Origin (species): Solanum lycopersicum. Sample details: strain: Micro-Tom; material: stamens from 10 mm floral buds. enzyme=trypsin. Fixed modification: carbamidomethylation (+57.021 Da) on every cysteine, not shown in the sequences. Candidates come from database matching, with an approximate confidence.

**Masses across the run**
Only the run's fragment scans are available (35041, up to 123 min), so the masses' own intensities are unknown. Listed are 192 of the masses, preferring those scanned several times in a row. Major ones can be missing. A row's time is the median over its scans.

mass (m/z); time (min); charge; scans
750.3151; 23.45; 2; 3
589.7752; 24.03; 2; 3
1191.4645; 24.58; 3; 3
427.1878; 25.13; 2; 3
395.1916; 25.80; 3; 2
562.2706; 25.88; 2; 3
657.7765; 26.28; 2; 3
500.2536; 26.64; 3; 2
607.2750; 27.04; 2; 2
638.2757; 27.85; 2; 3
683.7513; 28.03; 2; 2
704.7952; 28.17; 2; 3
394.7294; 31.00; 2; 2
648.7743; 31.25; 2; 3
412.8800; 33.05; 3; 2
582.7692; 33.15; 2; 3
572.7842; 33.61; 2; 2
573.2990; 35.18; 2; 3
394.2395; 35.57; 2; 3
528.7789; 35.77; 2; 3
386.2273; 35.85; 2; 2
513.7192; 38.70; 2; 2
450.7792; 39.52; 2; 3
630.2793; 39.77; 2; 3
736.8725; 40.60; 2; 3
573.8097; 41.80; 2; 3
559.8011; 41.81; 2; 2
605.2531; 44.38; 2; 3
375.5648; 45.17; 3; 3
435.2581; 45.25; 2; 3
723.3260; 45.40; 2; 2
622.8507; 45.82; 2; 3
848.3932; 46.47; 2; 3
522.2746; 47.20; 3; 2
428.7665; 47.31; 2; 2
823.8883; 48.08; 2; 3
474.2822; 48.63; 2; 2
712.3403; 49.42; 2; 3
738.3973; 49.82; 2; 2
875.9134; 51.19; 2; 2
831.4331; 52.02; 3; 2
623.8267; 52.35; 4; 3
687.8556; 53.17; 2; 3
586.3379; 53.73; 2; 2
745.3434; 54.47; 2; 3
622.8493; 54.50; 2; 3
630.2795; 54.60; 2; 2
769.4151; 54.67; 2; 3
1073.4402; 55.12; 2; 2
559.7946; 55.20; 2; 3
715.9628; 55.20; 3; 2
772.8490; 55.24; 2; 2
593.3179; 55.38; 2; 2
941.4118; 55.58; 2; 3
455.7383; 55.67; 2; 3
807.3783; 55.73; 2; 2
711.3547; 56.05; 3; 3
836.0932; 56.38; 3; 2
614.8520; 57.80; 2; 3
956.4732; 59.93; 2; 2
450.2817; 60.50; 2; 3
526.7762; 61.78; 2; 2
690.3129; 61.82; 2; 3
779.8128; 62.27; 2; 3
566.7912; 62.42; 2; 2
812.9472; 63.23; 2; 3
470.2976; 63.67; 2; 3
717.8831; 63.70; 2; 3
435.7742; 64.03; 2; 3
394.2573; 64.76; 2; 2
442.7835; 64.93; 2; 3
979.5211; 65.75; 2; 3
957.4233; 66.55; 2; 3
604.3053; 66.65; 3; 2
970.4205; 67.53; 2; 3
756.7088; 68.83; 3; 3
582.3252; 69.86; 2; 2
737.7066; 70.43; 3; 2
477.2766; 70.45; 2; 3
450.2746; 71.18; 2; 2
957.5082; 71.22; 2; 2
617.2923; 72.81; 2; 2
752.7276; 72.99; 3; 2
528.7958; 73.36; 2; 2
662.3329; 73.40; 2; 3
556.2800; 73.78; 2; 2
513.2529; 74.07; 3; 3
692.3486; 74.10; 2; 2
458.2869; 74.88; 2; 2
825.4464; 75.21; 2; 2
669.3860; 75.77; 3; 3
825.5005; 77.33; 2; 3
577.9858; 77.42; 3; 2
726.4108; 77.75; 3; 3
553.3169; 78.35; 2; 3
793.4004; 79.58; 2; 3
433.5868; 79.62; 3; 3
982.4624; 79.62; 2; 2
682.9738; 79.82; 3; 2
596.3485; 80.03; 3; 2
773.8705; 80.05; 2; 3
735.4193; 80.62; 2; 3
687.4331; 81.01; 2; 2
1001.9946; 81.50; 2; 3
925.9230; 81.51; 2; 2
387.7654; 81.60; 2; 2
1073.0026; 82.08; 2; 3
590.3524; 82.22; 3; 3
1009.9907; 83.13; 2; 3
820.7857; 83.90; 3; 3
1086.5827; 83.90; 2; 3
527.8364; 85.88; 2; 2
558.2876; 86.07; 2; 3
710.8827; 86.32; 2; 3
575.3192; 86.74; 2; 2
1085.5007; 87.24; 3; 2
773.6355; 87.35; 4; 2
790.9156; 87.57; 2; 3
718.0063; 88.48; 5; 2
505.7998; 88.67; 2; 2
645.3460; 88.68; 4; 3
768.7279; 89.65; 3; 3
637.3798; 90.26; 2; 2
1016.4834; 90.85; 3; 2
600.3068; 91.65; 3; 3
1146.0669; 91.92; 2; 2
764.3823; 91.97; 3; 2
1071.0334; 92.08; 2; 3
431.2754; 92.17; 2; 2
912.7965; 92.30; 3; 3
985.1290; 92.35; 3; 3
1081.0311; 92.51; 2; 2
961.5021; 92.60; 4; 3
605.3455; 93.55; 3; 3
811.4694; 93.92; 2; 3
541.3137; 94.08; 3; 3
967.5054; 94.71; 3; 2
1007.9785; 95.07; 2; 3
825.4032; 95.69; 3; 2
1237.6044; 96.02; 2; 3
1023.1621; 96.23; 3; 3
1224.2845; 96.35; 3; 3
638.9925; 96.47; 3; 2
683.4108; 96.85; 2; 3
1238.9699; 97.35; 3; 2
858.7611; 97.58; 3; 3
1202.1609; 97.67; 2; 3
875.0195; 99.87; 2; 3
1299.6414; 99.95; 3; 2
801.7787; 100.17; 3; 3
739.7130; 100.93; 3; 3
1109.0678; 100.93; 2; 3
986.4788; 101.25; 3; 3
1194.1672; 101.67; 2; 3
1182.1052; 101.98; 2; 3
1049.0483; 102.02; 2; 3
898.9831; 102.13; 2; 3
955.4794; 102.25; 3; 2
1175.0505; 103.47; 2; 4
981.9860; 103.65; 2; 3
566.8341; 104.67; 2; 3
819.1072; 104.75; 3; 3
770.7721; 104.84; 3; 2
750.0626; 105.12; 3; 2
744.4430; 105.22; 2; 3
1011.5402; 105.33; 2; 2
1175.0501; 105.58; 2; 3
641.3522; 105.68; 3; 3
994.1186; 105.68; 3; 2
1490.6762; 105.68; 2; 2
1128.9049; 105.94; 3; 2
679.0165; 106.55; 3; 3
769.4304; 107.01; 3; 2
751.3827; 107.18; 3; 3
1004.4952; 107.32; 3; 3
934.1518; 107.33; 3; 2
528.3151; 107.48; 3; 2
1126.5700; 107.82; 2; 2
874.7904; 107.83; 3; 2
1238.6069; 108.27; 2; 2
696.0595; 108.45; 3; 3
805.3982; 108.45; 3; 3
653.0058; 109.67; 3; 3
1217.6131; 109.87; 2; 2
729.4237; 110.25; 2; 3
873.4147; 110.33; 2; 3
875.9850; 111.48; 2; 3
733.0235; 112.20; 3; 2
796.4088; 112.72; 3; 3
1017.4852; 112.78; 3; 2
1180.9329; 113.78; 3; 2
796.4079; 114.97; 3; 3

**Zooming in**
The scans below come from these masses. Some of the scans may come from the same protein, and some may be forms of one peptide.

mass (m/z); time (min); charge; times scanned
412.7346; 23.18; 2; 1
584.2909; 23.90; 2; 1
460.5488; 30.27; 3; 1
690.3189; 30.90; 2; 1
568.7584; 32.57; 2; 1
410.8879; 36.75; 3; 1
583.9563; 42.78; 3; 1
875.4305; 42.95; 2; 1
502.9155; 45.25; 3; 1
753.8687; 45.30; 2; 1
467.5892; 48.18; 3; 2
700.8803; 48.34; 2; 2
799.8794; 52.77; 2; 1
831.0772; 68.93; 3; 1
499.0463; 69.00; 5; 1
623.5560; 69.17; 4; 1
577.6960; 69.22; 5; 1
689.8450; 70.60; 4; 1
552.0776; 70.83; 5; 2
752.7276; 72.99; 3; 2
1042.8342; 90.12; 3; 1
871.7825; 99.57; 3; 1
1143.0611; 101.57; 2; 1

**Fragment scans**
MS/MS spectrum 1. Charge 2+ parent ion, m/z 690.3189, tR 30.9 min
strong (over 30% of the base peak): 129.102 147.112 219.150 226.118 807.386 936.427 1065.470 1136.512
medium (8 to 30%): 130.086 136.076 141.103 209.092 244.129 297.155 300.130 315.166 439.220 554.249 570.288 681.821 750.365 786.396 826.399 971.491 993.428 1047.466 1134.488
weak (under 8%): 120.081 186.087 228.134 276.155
Peaks accounted for: 147.112: y1 | 276.155: y2 | 439.220: y3 | 554.249: y4 | 750.365: y6 | 807.386: y7 | 936.427: y8 | 1065.470: y9 | 1136.512: y10 | 244.129: b2 | 315.166: b3 | 826.399: b8 | 129.102: y1-H2O | 130.086: y1-NH3 | 1047.466: y9-H2O | 226.118: b2-H2O | 297.155: b3-H2O | 136.076: Imm-Y
Top candidate: DKAEEGPVDYEK 0.99

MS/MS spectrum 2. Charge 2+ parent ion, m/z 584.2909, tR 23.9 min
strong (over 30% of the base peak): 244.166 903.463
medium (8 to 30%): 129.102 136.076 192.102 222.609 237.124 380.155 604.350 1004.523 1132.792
Peaks accounted for: 604.350: y6 | 903.463: y9 | 1004.523: y10 | 237.124: a2 | 136.076: Imm-Y
Top candidate: YTGNQAVASTR 0.90

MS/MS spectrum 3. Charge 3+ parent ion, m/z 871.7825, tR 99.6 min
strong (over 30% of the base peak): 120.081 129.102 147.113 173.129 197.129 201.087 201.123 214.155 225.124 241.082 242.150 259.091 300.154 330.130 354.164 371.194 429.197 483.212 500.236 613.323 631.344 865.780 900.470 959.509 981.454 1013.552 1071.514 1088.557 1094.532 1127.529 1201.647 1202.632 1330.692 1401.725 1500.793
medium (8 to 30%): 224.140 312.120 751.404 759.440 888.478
Peaks accounted for: -
Top candidate: unknown

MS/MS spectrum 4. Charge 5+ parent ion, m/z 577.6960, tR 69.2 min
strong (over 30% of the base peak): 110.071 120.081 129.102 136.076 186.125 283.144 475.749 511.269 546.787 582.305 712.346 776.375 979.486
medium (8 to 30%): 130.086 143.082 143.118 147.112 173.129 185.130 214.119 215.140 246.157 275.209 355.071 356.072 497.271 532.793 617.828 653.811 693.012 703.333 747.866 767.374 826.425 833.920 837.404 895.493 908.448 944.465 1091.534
Peaks accounted for: 147.112: y1 | 275.209: y2 | 944.465: y7 | 1091.534: y8 | 712.346: y12++ | 747.866: y13++ | 776.375: y14++ | 475.749: b8++ | 511.269: b9++ | 546.787: b10++ | 582.305: b11++ | 617.828: b12++ | 129.102: y1-H2O | 130.086: y1-NH3 | 703.333: y12-H2O++ | 767.374: y14-H2O++ | 143.082: int. AA | 185.130: int. IA | 214.119: int. AAA | 110.071: Imm-H | 120.081: Imm-F
Top candidate: HKIEEEIAAAAAVGAGGFAFHEHHEKK 0.90

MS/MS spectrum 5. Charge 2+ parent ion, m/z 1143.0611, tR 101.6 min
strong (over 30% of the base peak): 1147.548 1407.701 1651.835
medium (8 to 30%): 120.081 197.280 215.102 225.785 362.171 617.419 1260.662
Peaks accounted for: 1147.548: y11 | 1260.662: y12 | 1407.701: y13 | 1651.835: y15 | 215.102: b2 | 362.171: b3 | 120.081: Imm-F
Top candidate: DVFANSPFFITAEEAGTLEAR 0.90

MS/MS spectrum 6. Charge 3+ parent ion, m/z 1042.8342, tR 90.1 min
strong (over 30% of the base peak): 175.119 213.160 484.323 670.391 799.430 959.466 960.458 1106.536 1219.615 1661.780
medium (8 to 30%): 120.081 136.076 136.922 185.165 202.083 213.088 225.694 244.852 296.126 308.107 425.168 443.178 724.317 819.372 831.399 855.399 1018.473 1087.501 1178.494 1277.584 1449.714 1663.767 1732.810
Peaks accounted for: -
Top candidate: no peptide assigned

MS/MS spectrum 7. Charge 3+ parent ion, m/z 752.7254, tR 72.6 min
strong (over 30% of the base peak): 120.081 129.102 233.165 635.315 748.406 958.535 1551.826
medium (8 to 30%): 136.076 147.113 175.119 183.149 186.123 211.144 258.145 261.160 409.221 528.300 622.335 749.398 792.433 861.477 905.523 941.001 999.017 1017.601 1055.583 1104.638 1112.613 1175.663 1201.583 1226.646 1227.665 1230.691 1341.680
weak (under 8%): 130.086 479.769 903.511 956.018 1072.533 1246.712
Peaks accounted for: 147.113: y1 | 1201.583: y10 | 958.535: b8 | 479.769: b8++ | 1055.583: b9 | 528.300: b9++ | 129.102: y1-H2O | 130.086: y1-NH3 | 999.017: y17-H2O++ | 120.081: Imm-F
Top candidate: QLVFNDKLPSSCKFPPNHK 0.30; alternatively another sequence or form 0.70

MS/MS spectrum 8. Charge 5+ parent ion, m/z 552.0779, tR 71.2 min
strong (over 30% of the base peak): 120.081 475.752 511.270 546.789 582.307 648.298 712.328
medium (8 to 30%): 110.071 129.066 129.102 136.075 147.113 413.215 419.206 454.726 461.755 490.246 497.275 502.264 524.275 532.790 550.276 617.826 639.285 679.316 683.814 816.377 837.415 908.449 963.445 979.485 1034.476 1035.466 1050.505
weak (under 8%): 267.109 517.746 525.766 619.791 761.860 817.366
Relative to scan 4, this peptide measures about 128.09 Da lighter. Recurring here: scan 4's b8++, b9++, b10++, b11++, b12++ and y1. Shifted by that mass, divided by the ion's charge: scan 4's y7 to 816.377 (y6 here), y8 to 963.445 (y7 here), y12++ to 648.298 (y11++ here), y13++ to 683.814 (y12++ here), y14++ to 712.328 (y13++ here).
Peaks accounted for: 147.113: y1 | 413.215: y3 | 550.276: y4 | 679.316: y5 | 816.377: y6 | 963.445: y7 | 1034.476: y8 | 517.746: y8++ | 619.791: y10++ | 648.298: y11++ | 683.814: y12++ | 712.328: y13++ | 761.860: y14++ | 475.752: b8++ | 511.270: b9++ | 546.789: b10++ | 582.307: b11++ | 617.826: b12++ | 129.102: y1-H2O | 502.264: b9-H2O++ | 129.066: int. GA | 267.109: int. HE | 110.071: Imm-H | 120.081: Imm-F
Top candidate: HKIEEEIAAAAAVGAGGFAFHEHHEK 0.95

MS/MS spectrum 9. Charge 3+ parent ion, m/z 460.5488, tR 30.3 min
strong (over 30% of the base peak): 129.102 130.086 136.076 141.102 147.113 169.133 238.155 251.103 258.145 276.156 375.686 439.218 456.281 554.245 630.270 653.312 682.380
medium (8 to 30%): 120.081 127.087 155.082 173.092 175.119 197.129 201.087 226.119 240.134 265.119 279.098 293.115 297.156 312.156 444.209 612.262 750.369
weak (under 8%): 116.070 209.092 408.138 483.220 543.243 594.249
Same neutral mass as scan 1, in a different charge state. Shared peaks include that scan's y1, y2, y3, y4 and y6.
Peaks accounted for: 147.113: y1 | 276.156: y2 | 439.218: y3 | 554.245: y4 | 653.312: y5 | 750.369: y6 | 375.686: y6++ | 444.209: b4 | 630.270: b6 | 129.102: y1-H2O | 130.086: y1-NH3 | 258.145: y2-H2O | 226.119: b2-H2O | 297.156: b3-H2O | 612.262: b6-H2O | 127.087: int. GP-CO | 155.082: int. GP | 169.133: int. PV-CO | 173.092: int. AE-CO | 197.129: int. PV | 201.087: int. AE | 251.103: int. DY-CO | 265.119: int. YE-CO | 279.098: int. DY | 293.115: int. YE | 312.156: int. PVD | 408.138: int. DYE | 136.076: Imm-Y
Top candidate: DKAEEGPVDYEK 0.99

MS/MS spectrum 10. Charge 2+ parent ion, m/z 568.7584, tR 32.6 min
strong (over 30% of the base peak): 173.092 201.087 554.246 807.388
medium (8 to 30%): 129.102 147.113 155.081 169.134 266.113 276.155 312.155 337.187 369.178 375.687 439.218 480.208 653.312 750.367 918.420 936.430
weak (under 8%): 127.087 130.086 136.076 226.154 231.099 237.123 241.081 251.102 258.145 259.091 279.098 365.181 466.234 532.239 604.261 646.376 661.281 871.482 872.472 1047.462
Relative to scan 1, the neutral mass is about 243.12 Da lighter. Shared peaks include that scan's y1, y2, y3, y4, y6, y7 and y8.
Peaks accounted for: 147.113: y1 | 276.155: y2 | 439.218: y3 | 554.246: y4 | 653.312: y5 | 750.367: y6 | 375.687: y6++ | 807.388: y7 | 936.430: y8 | 201.087: b2 | 129.102: y1-H2O | 130.086: y1-NH3 | 258.145: y2-H2O | 918.420: y8-H2O | 1047.462: y9-H2O | 173.092: a2 | 127.087: int. GP-CO | 155.081: int. GP | 231.099: int. EE-CO | 241.081: int. EE-H2O | 251.102: int. DY-CO | 259.091: int. EE | 279.098: int. DY | 312.155: int. PVD | 369.178: int. GPVD | 604.261: int. PVDYE | 136.076: Imm-Y
Top candidate: AEEGPVDYEK 0.99

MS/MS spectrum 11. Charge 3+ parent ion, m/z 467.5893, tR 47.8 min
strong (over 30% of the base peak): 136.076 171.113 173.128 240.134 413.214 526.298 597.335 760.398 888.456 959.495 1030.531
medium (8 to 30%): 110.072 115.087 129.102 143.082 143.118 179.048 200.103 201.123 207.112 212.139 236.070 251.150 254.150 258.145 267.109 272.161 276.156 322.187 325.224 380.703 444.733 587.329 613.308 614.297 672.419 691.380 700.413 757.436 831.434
Peaks accounted for: 276.156: y2 | 413.214: y3 | 207.112: y3++ | 526.298: y4 | 597.335: y5 | 760.398: y6 | 380.703: y6++ | 831.434: y7 | 888.456: y8 | 444.733: y8++ | 959.495: y9 | 1030.531: y10 | 171.113: b2 | 272.161: b3 | 129.102: y1-H2O | 258.145: y2-H2O | 254.150: b3-H2O | 143.118: a2 | 115.087: int. AA-CO | 143.082: int. AA | 173.128: int. TV-CO | 200.103: int. AAG | 201.123: int. TV | 251.150: int. LH | 267.109: int. HE | 322.187: int. ALH | 110.072: Imm-H | 136.076: Imm-Y
Top candidate: LGTVAAGAYALHEK 0.99

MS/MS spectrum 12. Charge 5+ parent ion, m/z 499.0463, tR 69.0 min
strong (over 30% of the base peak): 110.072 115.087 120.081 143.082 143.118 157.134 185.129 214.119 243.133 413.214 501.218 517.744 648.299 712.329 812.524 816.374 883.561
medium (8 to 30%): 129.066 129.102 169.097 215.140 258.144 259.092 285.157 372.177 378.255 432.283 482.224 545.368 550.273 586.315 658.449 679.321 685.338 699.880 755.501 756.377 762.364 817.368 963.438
Against scan 8, the neutral mass is about 265.16 Da lighter. The peaks in common include that scan's y3, y4, y5, y6, y7, y8++, y11++ and y13++.
Peaks accounted for: 413.214: y3 | 550.273: y4 | 679.321: y5 | 816.374: y6 | 963.438: y7 | 482.224: y7++ | 517.744: y8++ | 648.299: y11++ | 712.329: y13++ | 243.133: b2 | 372.177: b3 | 501.218: b4 | 685.338: b6 | 756.377: b7 | 129.102: y1-H2O | 258.144: y2-H2O | 215.140: a2 | 115.087: int. AA-CO | 129.066: int. GA | 143.082: int. AA | 157.134: int. IA-CO | 185.129: int. IA | 214.119: int. AAA | 259.092: int. EE | 285.157: int. AAAA | 110.072: Imm-H | 120.081: Imm-F
Top candidate: IEEEIAAAAAVGAGGFAFHEHHEK 0.99

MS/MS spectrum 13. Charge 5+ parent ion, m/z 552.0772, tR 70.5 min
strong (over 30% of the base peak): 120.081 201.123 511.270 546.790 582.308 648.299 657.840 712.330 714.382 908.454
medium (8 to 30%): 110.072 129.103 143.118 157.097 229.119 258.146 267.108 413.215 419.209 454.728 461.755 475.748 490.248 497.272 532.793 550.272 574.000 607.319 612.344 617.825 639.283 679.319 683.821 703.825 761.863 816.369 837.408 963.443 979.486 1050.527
The same precursor as scan 8. Shared peaks include that scan's y4, y5, y6, y7, y11++, y12++, y13++ and y14++.
Peaks accounted for: 413.215: y3 | 550.272: y4 | 679.319: y5 | 816.369: y6 | 963.443: y7 | 648.299: y11++ | 683.821: y12++ | 712.330: y13++ | 761.863: y14++ | 475.748: b8++ | 511.270: b9++ | 546.790: b10++ | 582.308: b11++ | 617.825: b12++ | 129.103: y1-H2O | 258.146: y2-H2O | 703.825: y13-NH3++ | 157.097: int. VG | 267.108: int. HE | 110.072: Imm-H | 120.081: Imm-F
Top candidate: HKIEEEIAAAAAVGAGGFAFHEHHEK 0.95

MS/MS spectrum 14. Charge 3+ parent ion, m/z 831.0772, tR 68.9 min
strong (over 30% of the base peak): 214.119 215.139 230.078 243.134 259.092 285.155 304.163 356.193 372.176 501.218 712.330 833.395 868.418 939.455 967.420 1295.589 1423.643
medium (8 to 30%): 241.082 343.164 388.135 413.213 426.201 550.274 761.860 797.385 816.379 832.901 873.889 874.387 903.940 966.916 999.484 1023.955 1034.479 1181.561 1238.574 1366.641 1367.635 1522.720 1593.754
Same neutral mass as scan 12, at another charge and at about the same time. Recurring here: that scan's b2, b3, b4, y3, y4, y6 and y13++.
Peaks accounted for: 413.213: y3 | 550.274: y4 | 816.379: y6 | 1034.479: y8 | 1181.561: y9 | 1238.574: y10 | 1295.589: y11 | 1366.641: y12 | 1423.643: y13 | 712.330: y13++ | 1522.720: y14 | 761.860: y14++ | 1593.754: y15 | 797.385: y15++ | 832.901: y16++ | 868.418: y17++ | 903.940: y18++ | 939.455: y19++ | 243.134: b2 | 372.176: b3 | 501.218: b4 | 215.139: a2 | 214.119: int. AAA | 241.082: int. EE-H2O | 259.092: int. EE | 285.155: int. AAAA | 388.135: int. EEE | 1367.635: y12 isotope
Top candidate: IEEEIAAAAAVGAGGFAFHEHHEK 0.90

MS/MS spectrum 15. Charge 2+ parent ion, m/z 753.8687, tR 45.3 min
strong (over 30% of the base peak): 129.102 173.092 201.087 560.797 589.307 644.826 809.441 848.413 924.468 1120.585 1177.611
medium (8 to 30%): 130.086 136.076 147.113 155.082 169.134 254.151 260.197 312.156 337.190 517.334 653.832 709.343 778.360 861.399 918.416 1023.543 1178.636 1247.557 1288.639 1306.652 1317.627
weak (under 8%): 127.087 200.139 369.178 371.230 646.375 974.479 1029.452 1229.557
Compared with scan 10, this peptide measures about 370.22 Da heavier. Shared peaks include that scan's b2 and y1. Shifted by that mass: scan 10's y2 to 646.375 (y5 here), y3 to 809.441 (y6 here), y4 to 924.468 (y7 here), y5 to 1023.543 (y8 here), y6 to 1120.585 (y9 here).
Peaks accounted for: 147.113: y1 | 260.197: y2 | 517.334: y4 | 646.375: y5 | 809.441: y6 | 924.468: y7 | 1023.543: y8 | 1120.585: y9 | 560.797: y9++ | 1177.611: y10 | 589.307: y10++ | 1306.652: y11 | 653.832: y11++ | 201.087: b2 | 129.102: y1-H2O | 130.086: y1-NH3 | 371.230: y3-H2O | 1288.639: y11-H2O | 644.826: y11-H2O++ | 709.343: y12-H2O++ | 173.092: a2 | 127.087: int. GP-CO | 155.082: int. GP | 254.151: int. GPV | 312.156: int. PVD | 369.178: int. GPVD | 136.076: Imm-Y
Top candidate: AEEGPVDYEKEIK 0.99

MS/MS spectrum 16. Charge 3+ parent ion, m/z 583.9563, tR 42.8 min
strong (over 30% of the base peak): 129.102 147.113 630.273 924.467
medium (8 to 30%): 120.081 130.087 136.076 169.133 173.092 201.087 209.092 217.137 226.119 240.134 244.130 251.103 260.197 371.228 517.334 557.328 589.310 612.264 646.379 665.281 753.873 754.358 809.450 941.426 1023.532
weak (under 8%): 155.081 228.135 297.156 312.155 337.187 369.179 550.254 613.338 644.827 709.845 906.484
Against scan 15, this peptide measures about 243.12 Da heavier. Recurring here: that scan's y1, y2, y4, y5, y6, y7, y8 and y10++.
Peaks accounted for: 147.113: y1 | 260.197: y2 | 517.334: y4 | 646.379: y5 | 809.450: y6 | 924.467: y7 | 1023.532: y8 | 589.310: y10++ | 753.873: y13++ | 244.130: b2 | 630.273: b6 | 941.426: b9 | 129.102: y1-H2O | 130.087: y1-NH3 | 371.228: y3-H2O | 644.827: y11-H2O++ | 709.845: y12-NH3++ | 226.119: b2-H2O | 297.156: b3-H2O | 612.264: b6-H2O | 155.081: int. GP | 173.092: int. AE-CO | 201.087: int. AE | 312.155: int. PVD | 369.179: int. GPVD | 550.254: int. YEKE | 136.076: Imm-Y
Top candidate: DKAEEGPVDYEKEIK 0.99

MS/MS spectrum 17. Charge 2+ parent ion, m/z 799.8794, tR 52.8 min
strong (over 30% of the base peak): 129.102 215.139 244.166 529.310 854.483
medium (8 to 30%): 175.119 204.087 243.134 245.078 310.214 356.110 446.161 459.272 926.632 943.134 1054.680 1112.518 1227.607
Peaks accounted for: 175.119: y1 | 529.310: y5 | 854.483: y8 | 1227.607: y11 | 243.134: b2 | 215.139: a2 | 245.078: int. ED
Top candidate: IEEDEEPIDPSIGR 0.90

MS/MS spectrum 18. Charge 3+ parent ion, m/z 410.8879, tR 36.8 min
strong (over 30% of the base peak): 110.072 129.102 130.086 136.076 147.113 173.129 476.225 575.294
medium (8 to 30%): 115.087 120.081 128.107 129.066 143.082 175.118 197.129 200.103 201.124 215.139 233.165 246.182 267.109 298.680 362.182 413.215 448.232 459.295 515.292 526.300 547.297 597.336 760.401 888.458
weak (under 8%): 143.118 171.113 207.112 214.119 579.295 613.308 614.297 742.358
Relative to scan 11, this peptide measures about 170.10 Da lighter. The peaks in common include that scan's y3, y3++, y4, y5, y6 and y8.
Peaks accounted for: 147.113: y1 | 413.215: y3 | 207.112: y3++ | 526.300: y4 | 597.336: y5 | 760.401: y6 | 888.458: y8 | 201.124: b2 | 129.102: y1-H2O | 130.086: y1-NH3 | 173.129: a2 | 115.087: int. AA-CO | 129.066: int. AG | 143.082: int. AA | 143.118: int. VA-CO | 171.113: int. VA | 200.103: int. AAG | 267.109: int. HE | 110.072: Imm-H | 136.076: Imm-Y
Top candidate: TVAAGAYALHEK 0.99

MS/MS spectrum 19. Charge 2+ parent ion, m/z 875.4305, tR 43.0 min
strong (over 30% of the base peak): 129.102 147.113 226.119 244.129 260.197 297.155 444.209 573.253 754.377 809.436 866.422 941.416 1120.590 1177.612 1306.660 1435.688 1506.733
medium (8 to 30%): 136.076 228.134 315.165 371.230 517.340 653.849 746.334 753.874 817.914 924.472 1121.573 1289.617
The same neutral mass as scan 16, in a different charge state and at about the same time. Recurring here: that scan's b2, b9, y1, y2, y4, y6, y7 and y13++.
Peaks accounted for: 147.113: y1 | 260.197: y2 | 517.340: y4 | 809.436: y6 | 924.472: y7 | 1120.590: y9 | 1177.612: y10 | 1306.660: y11 | 1435.688: y12 | 1506.733: y13 | 753.874: y13++ | 817.914: y14++ | 244.129: b2 | 315.165: b3 | 444.209: b4 | 573.253: b5 | 941.416: b9 | 129.102: y1-H2O | 371.230: y3-H2O | 1289.617: y11-NH3 | 226.119: b2-H2O | 297.155: b3-H2O | 866.422: parent-H2O++ | 136.076: Imm-Y
Top candidate: DKAEEGPVDYEKEIK 0.99

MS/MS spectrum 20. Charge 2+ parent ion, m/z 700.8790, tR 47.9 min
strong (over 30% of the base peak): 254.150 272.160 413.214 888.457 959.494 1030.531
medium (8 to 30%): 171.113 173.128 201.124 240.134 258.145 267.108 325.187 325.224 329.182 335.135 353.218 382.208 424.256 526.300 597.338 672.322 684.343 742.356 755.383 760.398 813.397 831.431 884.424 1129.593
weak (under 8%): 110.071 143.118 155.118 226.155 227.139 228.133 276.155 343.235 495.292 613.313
Same neutral mass as scan 11, in a different charge state and at about the same time. Recurring here: that scan's y3, y4, y5, y6, y7, y8, y9 and y10.
Peaks accounted for: 276.155: y2 | 413.214: y3 | 526.300: y4 | 597.338: y5 | 760.398: y6 | 831.431: y7 | 888.457: y8 | 959.494: y9 | 1030.531: y10 | 1129.593: y11 | 171.113: b2 | 272.160: b3 | 258.145: y2-H2O | 254.150: b3-H2O | 353.218: b4-H2O | 424.256: b5-H2O | 495.292: b6-H2O | 143.118: a2 | 173.128: int. TV-CO | 201.124: int. TV | 267.108: int. HE | 329.182: int. GTVA | 110.071: Imm-H
Top candidate: LGTVAAGAYALHEK 0.99

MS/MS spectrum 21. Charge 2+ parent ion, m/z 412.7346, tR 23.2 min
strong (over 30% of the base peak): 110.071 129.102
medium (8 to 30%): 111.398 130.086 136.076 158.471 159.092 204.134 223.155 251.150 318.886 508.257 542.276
Peaks accounted for: 204.134: y2 | 251.150: b2 | 508.257: b4 | 129.102: y1-H2O | 130.086: y1-NH3 | 223.155: a2 | 110.071: Imm-H
Top candidate: HLEQIGK 0.95

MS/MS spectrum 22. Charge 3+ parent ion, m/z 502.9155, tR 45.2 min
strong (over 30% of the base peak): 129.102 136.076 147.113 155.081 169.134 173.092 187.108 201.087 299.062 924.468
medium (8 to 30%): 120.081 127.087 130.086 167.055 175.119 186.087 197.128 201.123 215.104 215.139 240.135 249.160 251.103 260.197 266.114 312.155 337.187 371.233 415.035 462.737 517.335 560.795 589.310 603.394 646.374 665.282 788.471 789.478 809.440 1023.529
The same neutral mass as scan 15, at another charge and at about the same time. Shared peaks include scan 15's y2, y4, y5, y6, y7, y8, y9++ and y10++.
Peaks accounted for: 147.113: y1 | 260.197: y2 | 517.335: y4 | 646.374: y5 | 809.440: y6 | 924.468: y7 | 462.737: y7++ | 1023.529: y8 | 560.795: y9++ | 589.310: y10++ | 201.087: b2 | 129.102: y1-H2O | 130.086: y1-NH3 | 173.092: a2 | 127.087: int. GP-CO | 155.081: int. GP | 169.134: int. PV-CO | 187.108: int. VD-CO | 197.128: int. PV | 215.104: int. VD | 312.155: int. PVD | 136.076: Imm-Y
Top candidate: AEEGPVDYEKEIK 0.99

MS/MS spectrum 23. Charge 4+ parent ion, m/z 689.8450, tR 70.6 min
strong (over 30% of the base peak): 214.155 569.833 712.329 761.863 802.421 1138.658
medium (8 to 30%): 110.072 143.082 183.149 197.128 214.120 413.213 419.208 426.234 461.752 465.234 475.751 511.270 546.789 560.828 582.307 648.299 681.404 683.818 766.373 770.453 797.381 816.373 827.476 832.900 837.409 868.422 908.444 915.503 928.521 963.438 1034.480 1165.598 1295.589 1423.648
Same neutral mass as scan 13, in a different charge state and at about the same time. Recurring here: scan 13's b11++, y3, y6, y7, y11++, y12++, y13++ and y14++.
Peaks accounted for: 413.213: y3 | 816.373: y6 | 963.438: y7 | 1034.480: y8 | 1295.589: y11 | 648.299: y11++ | 683.818: y12++ | 1423.648: y13 | 712.329: y13++ | 761.863: y14++ | 797.381: y15++ | 832.900: y16++ | 868.422: y17++ | 766.373: b6 | 475.751: b8++ | 511.270: b9++ | 546.789: b10++ | 582.307: b11++ | 143.082: int. AA | 214.120: int. AAA | 110.072: Imm-H
Top candidate: HKIEEEIAAAAAVGAGGFAFHEHHEK 0.95
Probably co-isolated: QIPLTGPQSIIGR (2+), giving 770.453: y7 | 827.476: y8 | 928.521: y9 | 1138.658: y11

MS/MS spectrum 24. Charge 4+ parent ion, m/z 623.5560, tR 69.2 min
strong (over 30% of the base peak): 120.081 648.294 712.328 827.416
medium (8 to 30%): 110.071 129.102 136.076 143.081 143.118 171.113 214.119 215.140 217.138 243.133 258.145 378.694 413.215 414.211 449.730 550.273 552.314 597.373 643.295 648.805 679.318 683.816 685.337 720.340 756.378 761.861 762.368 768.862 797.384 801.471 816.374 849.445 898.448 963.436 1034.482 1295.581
Same neutral mass as scan 12, at another charge and at about the same time. Recurring here: scan 12's b7, y3, y4, y5, y6, y7, y11++ and y13++.
Peaks accounted for: 413.215: y3 | 550.273: y4 | 679.318: y5 | 816.374: y6 | 963.436: y7 | 1034.482: y8 | 1295.581: y11 | 648.294: y11++ | 683.816: y12++ | 712.328: y13++ | 761.861: y14++ | 797.384: y15++ | 243.133: b2 | 685.337: b6 | 756.378: b7 | 827.416: b8 | 898.448: b9 | 129.102: y1-H2O | 258.145: y2-H2O | 215.140: a2 | 143.081: int. AA | 143.118: int. AV-CO | 171.113: int. AV | 214.119: int. AAA | 110.071: Imm-H | 120.081: Imm-F | 762.368: y14++ isotope
Top candidate: IEEEIAAAAAVGAGGFAFHEHHEK 0.99

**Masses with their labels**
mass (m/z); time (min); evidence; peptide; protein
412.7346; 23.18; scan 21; HLEQIGK; ASR1
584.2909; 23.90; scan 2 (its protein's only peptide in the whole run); YTGNQAVASTR; alpha,alpha-trehalose-phosphate synthase (UDP-forming) (A6MIZ0) (rests on one peptide)
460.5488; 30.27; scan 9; DKAEEGPVDYEK; ASR1
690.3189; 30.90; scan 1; DKAEEGPVDYEK; ASR1
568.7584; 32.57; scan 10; AEEGPVDYEK; ASR1
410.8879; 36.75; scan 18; TVAAGAYALHEK; ASR1
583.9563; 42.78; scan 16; DKAEEGPVDYEKEIK; ASR1
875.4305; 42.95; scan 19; DKAEEGPVDYEKEIK; ASR1
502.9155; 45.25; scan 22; AEEGPVDYEKEIK; ASR1
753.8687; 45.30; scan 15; AEEGPVDYEKEIK; ASR1
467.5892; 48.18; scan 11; LGTVAAGAYALHEK; ASR1
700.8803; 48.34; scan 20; LGTVAAGAYALHEK; ASR1
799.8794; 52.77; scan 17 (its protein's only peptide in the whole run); IEEDEEPIDPSIGR; CYTH domain-containing protein (A0A3Q7HT71) (rests on one peptide)
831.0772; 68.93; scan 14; IEEEIAAAAAVGAGGFAFHEHHEK; ASR1
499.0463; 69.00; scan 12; IEEEIAAAAAVGAGGFAFHEHHEK; ASR1
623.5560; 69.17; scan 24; IEEEIAAAAAVGAGGFAFHEHHEK; ASR1
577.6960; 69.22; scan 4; HKIEEEIAAAAAVGAGGFAFHEHHEKK; ASR1
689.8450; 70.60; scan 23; HKIEEEIAAAAAVGAGGFAFHEHHEK; ASR1
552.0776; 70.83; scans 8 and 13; HKIEEEIAAAAAVGAGGFAFHEHHEK; ASR1
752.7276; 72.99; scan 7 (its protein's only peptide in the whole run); QLVFNDKLPSSCKFPPNHK (only a guess); Major facilitator superfamily (MFS) profile domain-containing protein (A0A3Q7I0V3), if the peptide is right (rests on one peptide)
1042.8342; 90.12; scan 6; not assigned; -
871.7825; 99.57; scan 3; not assigned; -
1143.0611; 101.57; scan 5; DVFANSPFFITAEEAGTLEAR; GOLD domain-containing protein (A0A3Q7IIJ5)

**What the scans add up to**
- Scans 1, 4, 8, 9, 10, 11, 12, 13, 14, 15, 16, 18, 19, 20, 21, 22, 23 and 24: 10 peptides of Abscisic stress-ripening protein 1 (ASR1, Q08655). These scans cover residues 16-30, 34-54 and 67-93 of its 115 residues.